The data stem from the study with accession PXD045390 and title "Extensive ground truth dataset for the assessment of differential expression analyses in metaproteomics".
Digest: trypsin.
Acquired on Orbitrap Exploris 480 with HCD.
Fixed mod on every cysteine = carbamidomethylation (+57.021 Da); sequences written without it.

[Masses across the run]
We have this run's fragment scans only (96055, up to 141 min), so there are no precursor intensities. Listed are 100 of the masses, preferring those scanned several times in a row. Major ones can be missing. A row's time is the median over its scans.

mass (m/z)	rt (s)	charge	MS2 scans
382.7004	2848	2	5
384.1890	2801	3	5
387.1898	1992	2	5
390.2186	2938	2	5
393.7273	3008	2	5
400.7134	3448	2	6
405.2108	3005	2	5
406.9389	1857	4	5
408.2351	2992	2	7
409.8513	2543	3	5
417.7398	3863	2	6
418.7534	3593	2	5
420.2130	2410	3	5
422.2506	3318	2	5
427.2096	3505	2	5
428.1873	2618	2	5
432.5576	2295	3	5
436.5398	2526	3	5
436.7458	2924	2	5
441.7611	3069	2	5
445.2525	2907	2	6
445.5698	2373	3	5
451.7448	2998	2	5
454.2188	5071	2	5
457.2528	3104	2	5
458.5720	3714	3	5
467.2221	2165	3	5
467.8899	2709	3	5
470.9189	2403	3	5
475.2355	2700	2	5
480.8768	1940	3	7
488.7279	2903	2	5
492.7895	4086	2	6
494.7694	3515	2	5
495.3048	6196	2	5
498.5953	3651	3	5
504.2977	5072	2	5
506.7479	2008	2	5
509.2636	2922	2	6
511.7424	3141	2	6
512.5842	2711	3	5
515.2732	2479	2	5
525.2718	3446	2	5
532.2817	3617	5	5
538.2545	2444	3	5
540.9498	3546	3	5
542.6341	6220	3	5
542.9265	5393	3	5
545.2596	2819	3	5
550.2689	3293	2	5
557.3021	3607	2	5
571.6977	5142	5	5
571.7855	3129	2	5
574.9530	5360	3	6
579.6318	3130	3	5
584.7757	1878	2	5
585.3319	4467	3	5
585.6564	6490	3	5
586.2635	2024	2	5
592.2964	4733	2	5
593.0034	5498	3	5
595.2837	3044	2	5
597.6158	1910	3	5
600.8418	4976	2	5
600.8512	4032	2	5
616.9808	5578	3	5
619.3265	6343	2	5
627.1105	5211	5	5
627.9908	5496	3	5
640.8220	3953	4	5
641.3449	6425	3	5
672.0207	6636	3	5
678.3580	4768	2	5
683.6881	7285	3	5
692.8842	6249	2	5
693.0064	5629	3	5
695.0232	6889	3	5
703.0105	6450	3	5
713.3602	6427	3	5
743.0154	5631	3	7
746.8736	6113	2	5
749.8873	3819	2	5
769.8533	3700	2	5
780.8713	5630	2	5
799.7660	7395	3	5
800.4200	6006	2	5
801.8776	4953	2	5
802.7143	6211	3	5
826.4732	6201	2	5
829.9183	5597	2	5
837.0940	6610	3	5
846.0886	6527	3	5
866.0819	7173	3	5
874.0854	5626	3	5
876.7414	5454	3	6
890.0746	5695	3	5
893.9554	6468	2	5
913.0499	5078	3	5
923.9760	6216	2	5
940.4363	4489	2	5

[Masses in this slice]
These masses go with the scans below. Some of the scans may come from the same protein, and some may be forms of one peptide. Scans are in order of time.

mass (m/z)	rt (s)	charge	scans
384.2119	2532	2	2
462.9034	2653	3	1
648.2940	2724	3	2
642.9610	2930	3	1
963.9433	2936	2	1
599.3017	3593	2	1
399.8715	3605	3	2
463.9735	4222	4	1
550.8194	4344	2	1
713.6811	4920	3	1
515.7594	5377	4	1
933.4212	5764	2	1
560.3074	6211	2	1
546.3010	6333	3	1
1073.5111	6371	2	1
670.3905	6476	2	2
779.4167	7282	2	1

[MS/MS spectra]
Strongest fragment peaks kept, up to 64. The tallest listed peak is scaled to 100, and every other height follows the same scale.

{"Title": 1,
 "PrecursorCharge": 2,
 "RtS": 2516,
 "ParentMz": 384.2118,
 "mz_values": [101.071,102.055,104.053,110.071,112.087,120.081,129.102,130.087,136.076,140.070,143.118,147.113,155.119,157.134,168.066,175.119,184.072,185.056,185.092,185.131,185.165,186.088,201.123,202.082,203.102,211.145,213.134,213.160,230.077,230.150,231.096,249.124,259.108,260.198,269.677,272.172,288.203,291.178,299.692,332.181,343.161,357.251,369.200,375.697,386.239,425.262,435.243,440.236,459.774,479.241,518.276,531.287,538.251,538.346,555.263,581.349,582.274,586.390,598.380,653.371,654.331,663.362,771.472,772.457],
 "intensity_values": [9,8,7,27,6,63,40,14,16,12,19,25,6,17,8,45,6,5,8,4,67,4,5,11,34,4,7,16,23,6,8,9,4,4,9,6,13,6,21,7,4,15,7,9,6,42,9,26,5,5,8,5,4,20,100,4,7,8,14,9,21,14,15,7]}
Putative IDs: none found

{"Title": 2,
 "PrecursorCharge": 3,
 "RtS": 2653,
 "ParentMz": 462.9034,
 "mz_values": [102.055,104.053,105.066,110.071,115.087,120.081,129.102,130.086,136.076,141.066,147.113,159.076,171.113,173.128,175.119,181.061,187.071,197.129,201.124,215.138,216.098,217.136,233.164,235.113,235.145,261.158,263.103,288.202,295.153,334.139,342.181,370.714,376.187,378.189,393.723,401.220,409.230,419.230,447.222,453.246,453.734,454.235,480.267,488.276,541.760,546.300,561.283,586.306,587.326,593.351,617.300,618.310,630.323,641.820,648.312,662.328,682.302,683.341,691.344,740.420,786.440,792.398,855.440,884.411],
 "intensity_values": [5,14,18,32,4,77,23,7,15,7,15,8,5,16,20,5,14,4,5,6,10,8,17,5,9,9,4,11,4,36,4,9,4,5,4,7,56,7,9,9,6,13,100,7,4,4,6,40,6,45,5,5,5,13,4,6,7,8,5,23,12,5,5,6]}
Putative IDs:
* SQSERPDVAEIR [0.60]
Protein: Acyl-CoA thioesterase (RL0978, Q1MKM9, Rhizobium johnstonii), if the peptide is right
Peak labels:
ion	m/z
y10^2	586.31
y1	175.12
y11-NH3^2	641.82
y2	288.20
b2	216.10
immonium E	102.06
Probable co-eluting peptide: ADFIAPHR [z=2] - b2 187.07, b3 334.14, y3 409.23, b4 447.22, y4 480.27, y5 593.35, y6 740.42, y7 855.44

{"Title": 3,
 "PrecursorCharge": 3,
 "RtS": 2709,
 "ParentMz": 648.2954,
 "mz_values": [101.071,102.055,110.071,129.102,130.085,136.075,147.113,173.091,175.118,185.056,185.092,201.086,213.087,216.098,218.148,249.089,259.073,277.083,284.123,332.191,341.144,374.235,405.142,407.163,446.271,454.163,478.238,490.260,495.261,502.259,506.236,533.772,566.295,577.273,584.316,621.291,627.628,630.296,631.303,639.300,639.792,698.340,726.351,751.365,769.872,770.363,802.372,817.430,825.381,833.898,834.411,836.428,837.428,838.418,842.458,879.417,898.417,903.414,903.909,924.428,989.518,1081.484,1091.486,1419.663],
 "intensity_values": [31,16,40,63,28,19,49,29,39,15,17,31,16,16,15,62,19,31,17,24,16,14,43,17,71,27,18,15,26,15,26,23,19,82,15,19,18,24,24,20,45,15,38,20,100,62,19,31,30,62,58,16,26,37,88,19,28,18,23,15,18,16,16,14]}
Putative IDs:
* M(+15.99)EQSGFRPDQGQAYGGAK [0.99]
Protein: Activator of Hsp90 ATPase homologue 1/2-like C-terminal domain-containing protein (RL2765, Q1MFM0, Rhizobium johnstonii)
Peak labels:
ion	m/z
y15^2	769.87
y1-H2O	129.10
a2	249.09
y16^2	833.90
y1	147.11
b3	405.14
y14^2	726.35
immonium Q	101.07
b2	277.08
y16-NH3^2	825.38
y1-NH3	130.09
y17^2	898.42
y5	495.26
y4	332.19
y8	751.37
b2-H2O	259.07
immonium Y	136.08
y9	879.42
y6	566.30
b3-CH4SO	341.14
b2-CH4SO	213.09
immonium E	102.06
y2	218.15

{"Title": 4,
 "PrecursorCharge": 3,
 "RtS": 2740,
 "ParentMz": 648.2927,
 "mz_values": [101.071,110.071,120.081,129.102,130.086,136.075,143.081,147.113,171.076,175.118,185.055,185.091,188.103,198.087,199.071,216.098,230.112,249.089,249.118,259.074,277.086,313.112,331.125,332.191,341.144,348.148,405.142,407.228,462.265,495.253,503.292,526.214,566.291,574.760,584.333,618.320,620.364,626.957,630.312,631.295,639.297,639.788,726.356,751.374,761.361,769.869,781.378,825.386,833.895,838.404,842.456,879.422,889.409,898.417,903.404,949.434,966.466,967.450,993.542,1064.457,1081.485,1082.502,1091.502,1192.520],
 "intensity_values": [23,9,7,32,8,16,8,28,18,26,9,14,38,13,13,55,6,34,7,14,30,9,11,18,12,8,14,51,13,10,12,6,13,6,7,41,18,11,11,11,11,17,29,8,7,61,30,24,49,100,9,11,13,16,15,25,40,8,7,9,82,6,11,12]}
Same precursor as scan 3. The peaks in common include scan 3's y5, y6, y8, y9, y14^2, y15^2, y16^2 and y17^2.
Putative IDs:
* M(+15.99)EQSGFRPDQGQAYGGAK [0.99]
Protein: Activator of Hsp90 ATPase homologue 1/2-like C-terminal domain-containing protein (RL2765, Q1MFM0, Rhizobium johnstonii)
Peak labels:
ion	m/z
y15^2	769.87
y16^2	833.90
a2	249.09
y1-H2O	129.10
b2	277.09
y14^2	726.36
y1	147.11
b8	949.43
y16-NH3^2	825.39
immonium Q	101.07
y4	332.19
immonium Y	136.08
y17^2	898.42
b3	405.14
b2-H2O	259.07
y6	566.29
y17-H2O^2	889.41
b10	1192.52
b3-CH4SO	341.14
prec-CH4SO^3	626.96
y9	879.42
y11	1091.50
y5	495.25
b9	1064.46
y8	751.37
y1-NH3	130.09
immonium F	120.08
y15-NH3^2	761.36

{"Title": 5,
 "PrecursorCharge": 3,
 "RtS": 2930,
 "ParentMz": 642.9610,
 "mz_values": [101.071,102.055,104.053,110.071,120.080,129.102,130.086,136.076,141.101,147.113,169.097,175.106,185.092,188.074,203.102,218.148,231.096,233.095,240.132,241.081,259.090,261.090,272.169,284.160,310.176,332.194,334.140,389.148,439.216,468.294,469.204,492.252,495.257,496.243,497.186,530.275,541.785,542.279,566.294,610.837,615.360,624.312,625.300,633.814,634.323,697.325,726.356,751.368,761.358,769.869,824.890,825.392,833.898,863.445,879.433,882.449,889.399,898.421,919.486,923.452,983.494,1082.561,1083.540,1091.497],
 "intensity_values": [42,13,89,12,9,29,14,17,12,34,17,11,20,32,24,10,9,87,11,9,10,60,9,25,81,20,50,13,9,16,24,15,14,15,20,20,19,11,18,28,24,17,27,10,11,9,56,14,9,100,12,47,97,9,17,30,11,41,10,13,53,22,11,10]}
Against scan 4, this peptide measures about 16.00 Da lighter. Shared peaks include scan 4's y6, y8, y9, y11, y14^2, y15^2, y16^2 and y17^2. Shifted by that mass: that scan's b2 to 261.09, b3 to 389.15.
Putative IDs:
* MEQSGFRPDQGQAYGGAK [0.99]
Protein: Activator of Hsp90 ATPase homologue 1/2-like C-terminal domain-containing protein (RL2765, Q1MFM0, Rhizobium johnstonii)
Peak labels:
ion	m/z
y15^2	769.87
y16^2	833.90
immonium M	104.05
a2	233.10
b2	261.09
y14^2	726.36
y16-NH3^2	825.39
immonium Q	101.07
y17^2	898.42
y1	147.11
y1-H2O	129.10
y4	332.19
y6	566.29
y9	879.43
y12^2	624.31
immonium Y	136.08
y1-NH3	130.09
y5	495.26
y8	751.37
b3	389.15
immonium E	102.06
y16-H2O^2	824.89
y2	218.15
y11	1091.50
immonium F	120.08
y15-NH3^2	761.36

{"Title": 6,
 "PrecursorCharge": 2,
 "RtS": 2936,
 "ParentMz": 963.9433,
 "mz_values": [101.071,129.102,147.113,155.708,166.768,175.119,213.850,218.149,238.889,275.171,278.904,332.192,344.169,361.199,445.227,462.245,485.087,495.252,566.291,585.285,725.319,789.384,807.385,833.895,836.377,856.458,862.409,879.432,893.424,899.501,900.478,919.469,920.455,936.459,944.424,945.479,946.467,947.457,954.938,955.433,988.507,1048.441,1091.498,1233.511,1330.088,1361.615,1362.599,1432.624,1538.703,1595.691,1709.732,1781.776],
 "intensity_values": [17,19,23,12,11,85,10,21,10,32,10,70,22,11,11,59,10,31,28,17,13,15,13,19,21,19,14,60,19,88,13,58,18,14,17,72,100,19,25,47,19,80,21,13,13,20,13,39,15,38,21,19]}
The same neutral mass as scan 5, at another charge and at about the same time. Recurring here: scan 5's y1, y2, y4, y5, y6, y9, y11 and y16^2.
Putative IDs:
* MEQSGFRPDQGQAYGGAK [0.99]
Protein: Activator of Hsp90 ATPase homologue 1/2-like C-terminal domain-containing protein (RL2765, Q1MFM0, Rhizobium johnstonii)
Peak labels:
ion	m/z
b9	1048.44
y4	332.19
y9	879.43
prec-NH3^2	955.43
b13	1432.62
b14	1595.69
y3	275.17
y5	495.25
y6	566.29
prec-H2O^2	954.94
y1	147.11
b7	836.38
y11	1091.50
b16	1709.73
y2	218.15
y1-H2O	129.10
y16^2	833.90
immonium Q	101.07
y9-NH3	862.41
b11	1233.51
int. GFR	361.20

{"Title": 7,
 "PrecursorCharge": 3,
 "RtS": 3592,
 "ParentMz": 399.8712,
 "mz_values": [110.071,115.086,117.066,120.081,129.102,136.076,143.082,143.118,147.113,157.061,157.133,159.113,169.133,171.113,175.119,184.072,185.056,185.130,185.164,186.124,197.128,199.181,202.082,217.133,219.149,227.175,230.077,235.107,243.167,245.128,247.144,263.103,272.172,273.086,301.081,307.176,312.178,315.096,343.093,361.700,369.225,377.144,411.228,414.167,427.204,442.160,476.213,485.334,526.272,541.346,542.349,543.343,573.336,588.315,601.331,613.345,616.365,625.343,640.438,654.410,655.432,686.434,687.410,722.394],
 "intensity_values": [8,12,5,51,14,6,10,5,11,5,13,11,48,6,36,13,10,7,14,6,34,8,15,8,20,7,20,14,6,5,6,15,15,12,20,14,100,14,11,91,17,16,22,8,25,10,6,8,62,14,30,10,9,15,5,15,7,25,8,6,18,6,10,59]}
Putative IDs:
* NDFVPVVDHR [0.99]
Protein: Activator of Hsp90 ATPase homologue 1/2-like C-terminal domain-containing protein (RL2765, Q1MFM0, Rhizobium johnstonii)
Peak labels:
ion	m/z
y2	312.18
y6^2	361.70
y4	526.27
y6	722.39
immonium F	120.08
int. VP-CO	169.13
y1	175.12
int. VP	197.13
y5	625.34
y3	427.20
b2	230.08
int. FV-CO	219.15
b3	377.14
a2	202.08
int. DF	263.10
int. DF-CO	235.11
immonium H	110.07
b4	476.21
int. FV	247.14

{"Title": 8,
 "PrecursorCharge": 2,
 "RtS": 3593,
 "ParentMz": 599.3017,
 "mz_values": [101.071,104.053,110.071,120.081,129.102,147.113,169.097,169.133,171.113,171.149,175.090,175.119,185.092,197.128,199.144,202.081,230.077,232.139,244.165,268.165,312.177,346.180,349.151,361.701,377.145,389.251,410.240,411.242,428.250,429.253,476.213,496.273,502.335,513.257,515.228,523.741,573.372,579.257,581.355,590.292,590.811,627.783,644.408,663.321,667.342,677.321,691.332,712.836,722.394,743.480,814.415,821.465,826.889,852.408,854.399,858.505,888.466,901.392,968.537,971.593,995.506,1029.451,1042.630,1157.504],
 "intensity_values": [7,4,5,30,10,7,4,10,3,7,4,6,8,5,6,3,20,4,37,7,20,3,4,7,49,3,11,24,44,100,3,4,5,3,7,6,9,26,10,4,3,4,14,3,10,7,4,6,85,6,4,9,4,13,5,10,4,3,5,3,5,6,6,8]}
Same neutral mass as scan 7, in a different charge state and at about the same time. Shared peaks include scan 7's b2, b3, b4, y1, y2, y6 and y6^2.
Putative IDs:
* NDFVPVVDHR [0.99]
Protein: Activator of Hsp90 ATPase homologue 1/2-like C-terminal domain-containing protein (RL2765, Q1MFM0, Rhizobium johnstonii)
Peak labels:
ion	m/z
y6	722.39
b3	377.15
immonium F	120.08
b2	230.08
y2	312.18
y7	821.47
y6^2	361.70
y1	175.12
y8	968.54
immonium H	110.07
a3	349.15
b4	476.21
a2	202.08

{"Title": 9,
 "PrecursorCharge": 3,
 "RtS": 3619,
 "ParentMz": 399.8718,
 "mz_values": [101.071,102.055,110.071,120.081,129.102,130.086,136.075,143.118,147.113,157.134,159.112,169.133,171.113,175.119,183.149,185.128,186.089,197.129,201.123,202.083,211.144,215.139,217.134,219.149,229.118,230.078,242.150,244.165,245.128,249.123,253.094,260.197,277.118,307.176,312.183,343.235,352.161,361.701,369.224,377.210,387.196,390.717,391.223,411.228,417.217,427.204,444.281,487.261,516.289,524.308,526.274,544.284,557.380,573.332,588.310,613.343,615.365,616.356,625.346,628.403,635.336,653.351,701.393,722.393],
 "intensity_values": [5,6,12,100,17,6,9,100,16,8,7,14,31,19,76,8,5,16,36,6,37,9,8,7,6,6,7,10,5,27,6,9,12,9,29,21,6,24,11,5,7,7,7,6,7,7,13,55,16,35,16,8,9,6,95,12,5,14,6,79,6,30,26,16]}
The same precursor as scan 7 and at about the same time. The peaks in common include that scan's b2, y1, y2, y3, y4, y5, y6 and y6^2.
Putative IDs:
* NDFVPVVDHR [0.99]
Protein: Activator of Hsp90 ATPase homologue 1/2-like C-terminal domain-containing protein (RL2765, Q1MFM0, Rhizobium johnstonii)
Peak labels:
ion	m/z
immonium F	120.08
y2	312.18
y6^2	361.70
y1	175.12
y6	722.39
y4	526.27
immonium H	110.07
y3	427.20
y5	625.35
a2	202.08
b2	230.08

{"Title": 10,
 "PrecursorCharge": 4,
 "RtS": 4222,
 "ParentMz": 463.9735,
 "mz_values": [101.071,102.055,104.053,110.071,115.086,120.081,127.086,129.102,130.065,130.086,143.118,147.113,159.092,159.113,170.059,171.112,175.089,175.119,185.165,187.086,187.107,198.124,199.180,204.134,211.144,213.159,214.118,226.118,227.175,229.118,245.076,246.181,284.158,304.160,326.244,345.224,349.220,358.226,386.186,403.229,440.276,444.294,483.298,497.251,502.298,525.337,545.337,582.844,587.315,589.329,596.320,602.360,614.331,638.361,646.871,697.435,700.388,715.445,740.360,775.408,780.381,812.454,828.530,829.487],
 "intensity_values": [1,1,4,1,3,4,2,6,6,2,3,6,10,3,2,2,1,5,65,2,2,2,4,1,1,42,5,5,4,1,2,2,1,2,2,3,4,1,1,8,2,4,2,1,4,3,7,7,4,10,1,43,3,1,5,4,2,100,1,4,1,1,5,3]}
Putative IDs: unassigned
Seems to contain ions of: VILGTVAVR [z=2] - y1 175.12, b2 213.16, b3 326.24, y3 345.22, y4 444.29, y5 545.34, y6 602.36, y7 715.45, y8 828.53

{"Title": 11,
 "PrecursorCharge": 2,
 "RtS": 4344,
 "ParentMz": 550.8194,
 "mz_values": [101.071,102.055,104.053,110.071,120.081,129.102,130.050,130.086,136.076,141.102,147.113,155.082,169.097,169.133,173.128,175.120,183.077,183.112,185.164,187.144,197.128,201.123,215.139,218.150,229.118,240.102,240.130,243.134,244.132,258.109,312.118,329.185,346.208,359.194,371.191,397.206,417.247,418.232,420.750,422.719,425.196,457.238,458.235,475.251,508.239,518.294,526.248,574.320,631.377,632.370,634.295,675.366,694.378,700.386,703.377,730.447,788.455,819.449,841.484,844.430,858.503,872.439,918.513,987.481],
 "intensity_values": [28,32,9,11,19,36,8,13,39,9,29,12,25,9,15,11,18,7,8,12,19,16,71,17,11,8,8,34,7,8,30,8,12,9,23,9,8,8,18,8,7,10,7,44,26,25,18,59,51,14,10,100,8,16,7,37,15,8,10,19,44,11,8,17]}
Putative IDs:
* LEQVLTRIE [0.99]
Protein: Activator of Hsp90 ATPase homologue 1/2-like C-terminal domain-containing protein (RL2765, Q1MFM0, Rhizobium johnstonii)
Peak labels:
ion	m/z
a2	215.14
y5	631.38
y7	858.50
y6	730.45
b2	243.13
immonium E	102.06
immonium Q	101.07
y4	518.29
b3	371.19
b7^2	420.75
y7-NH3	841.48
y1-H2O	130.05
y3	417.25

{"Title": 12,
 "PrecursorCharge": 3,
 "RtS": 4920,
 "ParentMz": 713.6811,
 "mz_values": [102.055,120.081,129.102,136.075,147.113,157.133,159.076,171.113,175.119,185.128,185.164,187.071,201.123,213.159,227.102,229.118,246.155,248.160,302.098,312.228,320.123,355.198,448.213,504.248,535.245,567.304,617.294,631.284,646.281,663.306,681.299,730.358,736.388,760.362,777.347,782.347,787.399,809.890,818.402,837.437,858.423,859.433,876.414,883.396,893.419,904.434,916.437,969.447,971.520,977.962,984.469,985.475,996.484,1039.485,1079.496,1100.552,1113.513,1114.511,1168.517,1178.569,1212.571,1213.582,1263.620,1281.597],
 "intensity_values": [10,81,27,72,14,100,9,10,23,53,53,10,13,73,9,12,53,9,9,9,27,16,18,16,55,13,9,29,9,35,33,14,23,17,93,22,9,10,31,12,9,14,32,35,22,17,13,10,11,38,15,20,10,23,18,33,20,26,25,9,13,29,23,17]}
Putative IDs:
* ALFGDPEKIEYVNQSSDAR [0.99]
Protein: Substrate-binding component of ABC transporter (pRL120071, Q1M532, Rhizobium johnstonii)
Peak labels:
ion	m/z
a2	157.13
y7	777.35
immonium F	120.08
immonium Y	136.08
y5	535.25
y2	246.16
b2	185.13
y17^2	977.96
y6	663.31
b10	1100.55
y8	876.41
y14^2	818.40
int. FGD	320.12
y10	1168.52
y1	175.12
y9	1039.49
b11	1263.62
y4	448.21
y16^2	904.43
y11	1281.60
int. PEK	355.20
b5	504.25
b13-NH3^2	730.36
b9	971.52
y14-NH3^2	809.89
immonium E	102.06
int. DA	187.07
y17-NH3^2	969.45
b8	858.42
int. PE	227.10
int. DA-CO	159.08
y6-NH3	646.28

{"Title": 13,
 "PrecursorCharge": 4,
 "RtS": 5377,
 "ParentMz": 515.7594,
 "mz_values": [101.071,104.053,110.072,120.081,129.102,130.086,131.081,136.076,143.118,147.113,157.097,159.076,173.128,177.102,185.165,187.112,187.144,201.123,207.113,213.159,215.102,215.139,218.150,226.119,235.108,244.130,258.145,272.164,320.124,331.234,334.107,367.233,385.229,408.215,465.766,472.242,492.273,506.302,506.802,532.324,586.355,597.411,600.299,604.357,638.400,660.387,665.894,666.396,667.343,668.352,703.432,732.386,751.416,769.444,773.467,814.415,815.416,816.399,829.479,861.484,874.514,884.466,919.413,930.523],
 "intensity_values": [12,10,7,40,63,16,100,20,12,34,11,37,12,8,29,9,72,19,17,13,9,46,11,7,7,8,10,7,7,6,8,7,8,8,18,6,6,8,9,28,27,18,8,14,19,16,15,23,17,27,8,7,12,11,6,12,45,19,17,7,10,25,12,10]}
Putative IDs:
* SADDKLQGFDVDMGHIIAK [0.90]
Protein: Substrate-binding component of ABC transporter (pRL120071, Q1M532, Rhizobium johnstonii)
Peak labels:
ion	m/z
a2	131.08
y1-H2O	129.10
immonium F	120.08
b2	159.08
y1	147.11
y8	884.47
y2-NH3	201.12
y6	638.40
y1-NH3	130.09
immonium Q	101.07
y2	218.15
y7	769.44
immonium M	104.05
y7^2	385.23
immonium H	110.07
int. GFD	320.12
int. DDKL	472.24
y9^2	492.27
y3	331.23

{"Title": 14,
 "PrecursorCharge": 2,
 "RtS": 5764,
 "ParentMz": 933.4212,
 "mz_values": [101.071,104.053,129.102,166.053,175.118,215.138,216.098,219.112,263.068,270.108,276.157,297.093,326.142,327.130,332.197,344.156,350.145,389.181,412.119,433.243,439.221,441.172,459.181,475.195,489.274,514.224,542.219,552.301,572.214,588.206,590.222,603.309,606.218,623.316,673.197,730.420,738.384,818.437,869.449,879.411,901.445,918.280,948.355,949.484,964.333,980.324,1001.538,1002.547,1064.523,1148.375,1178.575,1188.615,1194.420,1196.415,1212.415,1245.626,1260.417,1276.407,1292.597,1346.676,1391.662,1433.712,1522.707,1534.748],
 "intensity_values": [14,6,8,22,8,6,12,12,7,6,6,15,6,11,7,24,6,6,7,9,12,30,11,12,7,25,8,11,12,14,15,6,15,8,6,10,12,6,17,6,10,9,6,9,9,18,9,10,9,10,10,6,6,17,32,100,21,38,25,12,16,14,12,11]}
Putative IDs:
* TNQMVNNYYWLYEK [0.90]
Protein: Transmembrane protein (RL3746, Q1MCU4, Rhizobium johnstonii)
Peak labels:
ion	m/z
y9	1292.60
b3	344.16
y10	1391.66
immonium Q	101.07
y3	439.22
b2	216.10
b4	475.20
y11	1522.71
y5	738.38
b3-NH3	327.13
y4	552.30
y6	901.45
y7	1064.52
y1-H2O	129.10
y2	276.16
b3-H2O	326.14
immonium M	104.05
Probable co-eluting peptide: FAITSTPAQMEATSALAR [z=2] - y1 175.12, b2 219.11, b3 332.20, b4 433.24, y8 818.44, y9 949.48, y12 1245.63, y13 1346.68, y14 1433.71, y15 1534.75

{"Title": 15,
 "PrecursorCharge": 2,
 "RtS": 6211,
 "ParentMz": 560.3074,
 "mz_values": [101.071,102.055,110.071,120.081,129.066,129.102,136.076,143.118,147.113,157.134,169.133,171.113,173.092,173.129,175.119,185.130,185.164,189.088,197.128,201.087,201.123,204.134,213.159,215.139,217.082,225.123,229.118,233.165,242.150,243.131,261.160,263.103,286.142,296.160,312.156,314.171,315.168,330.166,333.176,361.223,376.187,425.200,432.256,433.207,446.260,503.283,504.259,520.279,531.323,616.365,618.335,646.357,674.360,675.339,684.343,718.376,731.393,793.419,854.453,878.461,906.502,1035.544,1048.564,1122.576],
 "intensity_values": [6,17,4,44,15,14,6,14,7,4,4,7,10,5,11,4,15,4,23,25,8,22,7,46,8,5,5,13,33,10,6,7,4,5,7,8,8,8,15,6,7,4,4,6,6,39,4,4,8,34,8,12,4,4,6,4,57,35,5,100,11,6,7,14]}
Putative IDs:
* AGIFDIGLEGK [0.99]
Protein: Transmembrane permease component of ABC transporter (RL0199, Q1MMW4, Rhizobium johnstonii)
Peak labels:
ion	m/z
y8	878.46
y7	731.39
immonium F	120.08
y5	503.28
y6	616.37
b3	242.15
y2	204.13
immonium E	102.06
y3	333.18
b2	129.07
int. GI-CO	143.12
y1-H2O	129.10
int. IF-CO	233.17
y3-H2O	315.17
int. DI-CO	201.12
y10	1048.56
int. FD	263.10
y1	147.11
int. GI	171.11
int. IFD	376.19
int. IF	261.16
y4	446.26
a2	101.07
int. GIFD	433.21
int. DI	229.12

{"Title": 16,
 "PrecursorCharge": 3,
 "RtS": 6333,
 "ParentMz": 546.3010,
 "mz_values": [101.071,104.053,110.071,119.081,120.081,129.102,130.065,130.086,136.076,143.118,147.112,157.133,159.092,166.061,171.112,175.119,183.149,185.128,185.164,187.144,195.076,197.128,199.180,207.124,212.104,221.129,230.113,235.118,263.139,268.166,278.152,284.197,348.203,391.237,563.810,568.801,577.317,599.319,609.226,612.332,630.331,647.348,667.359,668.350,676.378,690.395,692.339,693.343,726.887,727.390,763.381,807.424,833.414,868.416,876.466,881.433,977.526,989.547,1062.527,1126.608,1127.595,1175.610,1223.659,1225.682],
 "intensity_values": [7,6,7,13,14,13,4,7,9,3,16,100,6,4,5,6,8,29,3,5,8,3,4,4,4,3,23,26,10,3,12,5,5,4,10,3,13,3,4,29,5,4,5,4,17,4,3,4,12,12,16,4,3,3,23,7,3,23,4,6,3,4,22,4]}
Putative IDs:
* ALTQPHLIADWLMK [0.99]
Protein: Activator of Hsp90 ATPase homologue 1/2-like C-terminal domain-containing protein (RL2765, Q1MFM0, Rhizobium johnstonii)
Peak labels:
ion	m/z
a2	157.13
b2	185.13
y10^2	612.33
int. PH	235.12
y7	876.47
int. TQ	230.11
y8	989.55
y10	1223.66
y6	763.38
y1	147.11
y1-H2O	129.10
y4	577.32
y12^2 M+1	727.39
y2	278.15
y12^2	726.89
y9^2	563.81
immonium H	110.07
immonium Q	101.07
y1-NH3	130.09
y9	1126.61
immonium M	104.05
immonium W	159.09
b6-H2O	630.33
int. PHL	348.20
y11-H2O^2	667.36
int. TQ-H2O	212.10
int. PH-CO	207.12
int. PHLIAD	647.35
y3	391.24
b3-H2O	268.17
y5	692.34

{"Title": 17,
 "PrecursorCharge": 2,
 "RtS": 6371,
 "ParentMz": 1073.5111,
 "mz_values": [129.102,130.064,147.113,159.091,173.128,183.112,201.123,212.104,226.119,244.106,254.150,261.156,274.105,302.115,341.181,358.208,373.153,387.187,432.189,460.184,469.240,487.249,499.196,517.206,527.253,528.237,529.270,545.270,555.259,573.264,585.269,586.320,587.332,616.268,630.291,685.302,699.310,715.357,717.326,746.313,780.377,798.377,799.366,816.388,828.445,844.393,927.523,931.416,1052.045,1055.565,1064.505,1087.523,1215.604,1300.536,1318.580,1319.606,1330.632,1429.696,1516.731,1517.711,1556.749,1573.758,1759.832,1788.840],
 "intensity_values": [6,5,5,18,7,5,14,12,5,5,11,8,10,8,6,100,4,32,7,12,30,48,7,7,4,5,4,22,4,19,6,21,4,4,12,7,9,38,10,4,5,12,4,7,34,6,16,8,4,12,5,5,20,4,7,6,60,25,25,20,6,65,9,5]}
Putative IDs:
* LSADWGSVDCQVLEVEPNK [0.99]
Protein: Activator of Hsp90 ATPase homologue 1/2-like C-terminal domain-containing protein (RL2765, Q1MFM0, Rhizobium johnstonii)
Peak labels:
ion	m/z
y3	358.21
y14	1573.76
y11	1330.63
y4	487.25
y6	715.36
y7	828.45
b4	387.19
y4-H2O	469.24
y12	1429.70
y13	1516.73
a5	545.27
y5	586.32
y10	1215.60
b5	573.26
immonium W	159.09
y8	927.52
b2	201.12
int. SADW	460.18
int. PN	212.10
y9	1055.57
b8-H2O	798.38
b6	630.29
b3-H2O	254.15
int. SAD	274.11
b7	717.33
y15	1759.83
b7-H2O	699.31
int. DW	302.12
y2	261.16
b9	931.42
b8	816.39
b12	1318.58
a2	173.13
y3-NH3	341.18
y1-H2O	129.10
b2-H2O	183.11
int. WG	244.11
y1	147.11
prec-H2O^2	1064.51
b5-H2O	555.26
int. ADW	373.15

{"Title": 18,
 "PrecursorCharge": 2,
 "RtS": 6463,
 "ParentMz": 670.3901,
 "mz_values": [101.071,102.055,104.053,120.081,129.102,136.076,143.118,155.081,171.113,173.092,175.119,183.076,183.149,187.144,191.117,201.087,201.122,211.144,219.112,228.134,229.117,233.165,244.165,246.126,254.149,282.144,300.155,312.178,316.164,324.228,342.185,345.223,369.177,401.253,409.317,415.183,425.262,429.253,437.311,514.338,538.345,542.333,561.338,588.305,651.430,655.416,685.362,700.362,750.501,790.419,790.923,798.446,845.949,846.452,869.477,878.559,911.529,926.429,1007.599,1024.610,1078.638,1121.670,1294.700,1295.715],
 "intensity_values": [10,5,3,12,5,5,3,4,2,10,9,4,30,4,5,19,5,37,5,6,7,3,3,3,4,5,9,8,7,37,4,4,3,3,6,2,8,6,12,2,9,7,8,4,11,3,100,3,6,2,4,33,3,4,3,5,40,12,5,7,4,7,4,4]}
Putative IDs:
* FAPIILPGADVAR [0.99]
Protein: Transmembrane permease component of ABC transporter (RL0199, Q1MMW4, Rhizobium johnstonii)
Peak labels:
ion	m/z
y7	685.36
y9	911.53
int. PI	211.14
int. PII	324.23
y8	798.45
int. PI-CO	183.15
immonium F	120.08
int. PIIL	437.31
y1	175.12
y11^2	561.34
y11	1121.67
b3	316.16
b5	542.33
y10	1024.61
b4	429.25
a2	191.12
b2	219.11
y3	345.22
int. PG	155.08
y6	588.31
int. VA-CO	143.12
a4	401.25
b6	655.42
a5	514.34
int. VA	171.11

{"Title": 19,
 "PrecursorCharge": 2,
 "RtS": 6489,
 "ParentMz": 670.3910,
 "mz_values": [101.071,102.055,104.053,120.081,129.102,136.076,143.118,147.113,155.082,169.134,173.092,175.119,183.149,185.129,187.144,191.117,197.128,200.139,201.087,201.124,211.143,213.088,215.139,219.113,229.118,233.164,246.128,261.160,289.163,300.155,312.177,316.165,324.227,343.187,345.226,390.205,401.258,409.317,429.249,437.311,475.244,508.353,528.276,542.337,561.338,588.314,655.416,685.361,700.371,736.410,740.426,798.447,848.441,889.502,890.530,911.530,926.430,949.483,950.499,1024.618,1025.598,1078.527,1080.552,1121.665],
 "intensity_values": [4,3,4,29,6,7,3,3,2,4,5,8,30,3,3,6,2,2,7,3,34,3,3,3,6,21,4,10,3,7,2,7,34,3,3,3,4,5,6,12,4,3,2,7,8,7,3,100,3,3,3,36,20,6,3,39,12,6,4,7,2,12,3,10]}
Same precursor as scan 18 and at about the same time. Shared peaks include that scan's y3, y6, y7, y8, y9, y10, y11 and y11^2.
Putative IDs:
* FAPIILPGADVAR [0.99]
Protein: Transmembrane permease component of ABC transporter (RL0199, Q1MMW4, Rhizobium johnstonii)
Peak labels:
ion	m/z
y7	685.36
y9	911.53
y8	798.45
int. PI	211.14
int. PII	324.23
int. PI-CO	183.15
immonium F	120.08
int. PIIL	437.31
y11	1121.67
y11^2	561.34
y1	175.12
b5	542.34
y6	588.31
y10	1024.62
b3	316.17
a2	191.12
b4	429.25
y7^2	343.19
b2	219.11
b6	655.42
y3	345.23
int. PG	155.08
Probable co-eluting peptide: FLETPYLWGGR [z=2] - b2 261.16, y3 289.16, b3 390.21, y4 475.24, y7 848.44, y8 949.48, y9 1078.53

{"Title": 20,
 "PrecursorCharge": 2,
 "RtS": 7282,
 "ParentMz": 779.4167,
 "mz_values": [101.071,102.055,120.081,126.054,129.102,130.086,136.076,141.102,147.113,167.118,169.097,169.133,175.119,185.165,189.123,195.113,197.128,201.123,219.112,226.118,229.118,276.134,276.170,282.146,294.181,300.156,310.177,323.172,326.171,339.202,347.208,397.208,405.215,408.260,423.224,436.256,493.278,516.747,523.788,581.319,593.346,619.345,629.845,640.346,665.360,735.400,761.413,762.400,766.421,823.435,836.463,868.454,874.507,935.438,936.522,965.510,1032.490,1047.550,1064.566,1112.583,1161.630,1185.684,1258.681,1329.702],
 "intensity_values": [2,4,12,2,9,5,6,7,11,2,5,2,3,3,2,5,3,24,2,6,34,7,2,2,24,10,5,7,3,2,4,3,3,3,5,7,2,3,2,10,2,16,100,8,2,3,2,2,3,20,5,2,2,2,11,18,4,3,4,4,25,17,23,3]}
Putative IDs:
* DLAPPQIGFPVEFK [0.99]
Protein: Substrate-binding component of ABC transporter (pRL120071, Q1M532, Rhizobium johnstonii)
Peak labels:
ion	m/z
y11^2	629.85
b2	229.12
y10	1161.63
y2	294.18
a2	201.12
y11	1258.68
y7	823.44
y5	619.35
immonium F	120.08
y1	147.11
y8	936.52
b3	300.16
y10^2	581.32
y1-H2O	129.10
int. PPQIGF	640.35
int. PPQI	436.26
int. AP-CO	141.10
int. PPQ	323.17
int. PQ	226.12
int. AP	169.10
y3	423.22
y1-NH3	130.09
int. PP	195.11
immonium E	102.06
y3-H2O	405.22
b7	735.40
int. PVE	326.17
b4	397.21
y9-NH3	1047.55
int. PV	197.13
b3-H2O	282.15
y12^2	665.36
y9-H2O^2	523.79
y2-H2O	276.17
int. PP-CO	167.12
immonium Q	101.07
int. PQI	339.20
int. PPQIG	493.28
int. PV-CO	169.13

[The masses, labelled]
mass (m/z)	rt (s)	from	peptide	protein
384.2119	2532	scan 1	not assigned	-
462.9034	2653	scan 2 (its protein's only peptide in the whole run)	SQSERPDVAEIR (uncertain)	Acyl-CoA thioesterase (Q1MKM9), if the peptide is right (rests on one peptide)
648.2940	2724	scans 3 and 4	M(+15.99)EQSGFRPDQGQAYGGAK	Activator of Hsp90 ATPase homologue 1/2-like C-terminal domain-containing protein (Q1MFM0)
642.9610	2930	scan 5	MEQSGFRPDQGQAYGGAK	Activator of Hsp90 ATPase homologue 1/2-like C-terminal domain-containing protein (Q1MFM0)
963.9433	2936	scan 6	MEQSGFRPDQGQAYGGAK	Activator of Hsp90 ATPase homologue 1/2-like C-terminal domain-containing protein (Q1MFM0)
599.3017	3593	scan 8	NDFVPVVDHR	Activator of Hsp90 ATPase homologue 1/2-like C-terminal domain-containing protein (Q1MFM0)
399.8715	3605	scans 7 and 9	NDFVPVVDHR	Activator of Hsp90 ATPase homologue 1/2-like C-terminal domain-containing protein (Q1MFM0)
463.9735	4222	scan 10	not assigned	-
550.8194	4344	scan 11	LEQVLTRIE	Activator of Hsp90 ATPase homologue 1/2-like C-terminal domain-containing protein (Q1MFM0)
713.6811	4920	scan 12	ALFGDPEKIEYVNQSSDAR	Substrate-binding component of ABC transporter (Q1M532)
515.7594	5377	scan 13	SADDKLQGFDVDMGHIIAK	Substrate-binding component of ABC transporter (Q1M532)
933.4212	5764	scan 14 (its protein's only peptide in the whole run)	TNQMVNNYYWLYEK	Transmembrane protein (Q1MCU4) (rests on one peptide)
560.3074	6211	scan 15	AGIFDIGLEGK	Transmembrane permease component of ABC transporter (Q1MMW4)
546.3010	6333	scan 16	ALTQPHLIADWLMK	Activator of Hsp90 ATPase homologue 1/2-like C-terminal domain-containing protein (Q1MFM0)
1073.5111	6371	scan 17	LSADWGSVDCQVLEVEPNK	Activator of Hsp90 ATPase homologue 1/2-like C-terminal domain-containing protein (Q1MFM0)
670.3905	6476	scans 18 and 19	FAPIILPGADVAR	Transmembrane permease component of ABC transporter (Q1MMW4)
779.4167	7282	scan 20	DLAPPQIGFPVEFK	Substrate-binding component of ABC transporter (Q1M532)

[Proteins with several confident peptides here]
- Scans 3, 4, 5, 6, 7, 8, 9, 11, 16 and 17: 5 peptides of Activator of Hsp90 ATPase homologue 1/2-like C-terminal domain-containing protein (RL2765, Q1MFM0, Rhizobium johnstonii). These scans cover residues 27-50, 53-71, 101-118 and 128-136 of its 136 residues.
- Scans 12, 13 and 20: 3 peptides of Substrate-binding component of ABC transporter (pRL120071, Q1M532, Rhizobium johnstonii). These scans cover residues 53-90 and 266-279 of its 279 residues.
- Scans 15, 18 and 19: 2 peptides of Transmembrane permease component of ABC transporter (RL0199, Q1MMW4, Rhizobium johnstonii). These scans cover residues 34-44 and 129-141 of its 323 residues.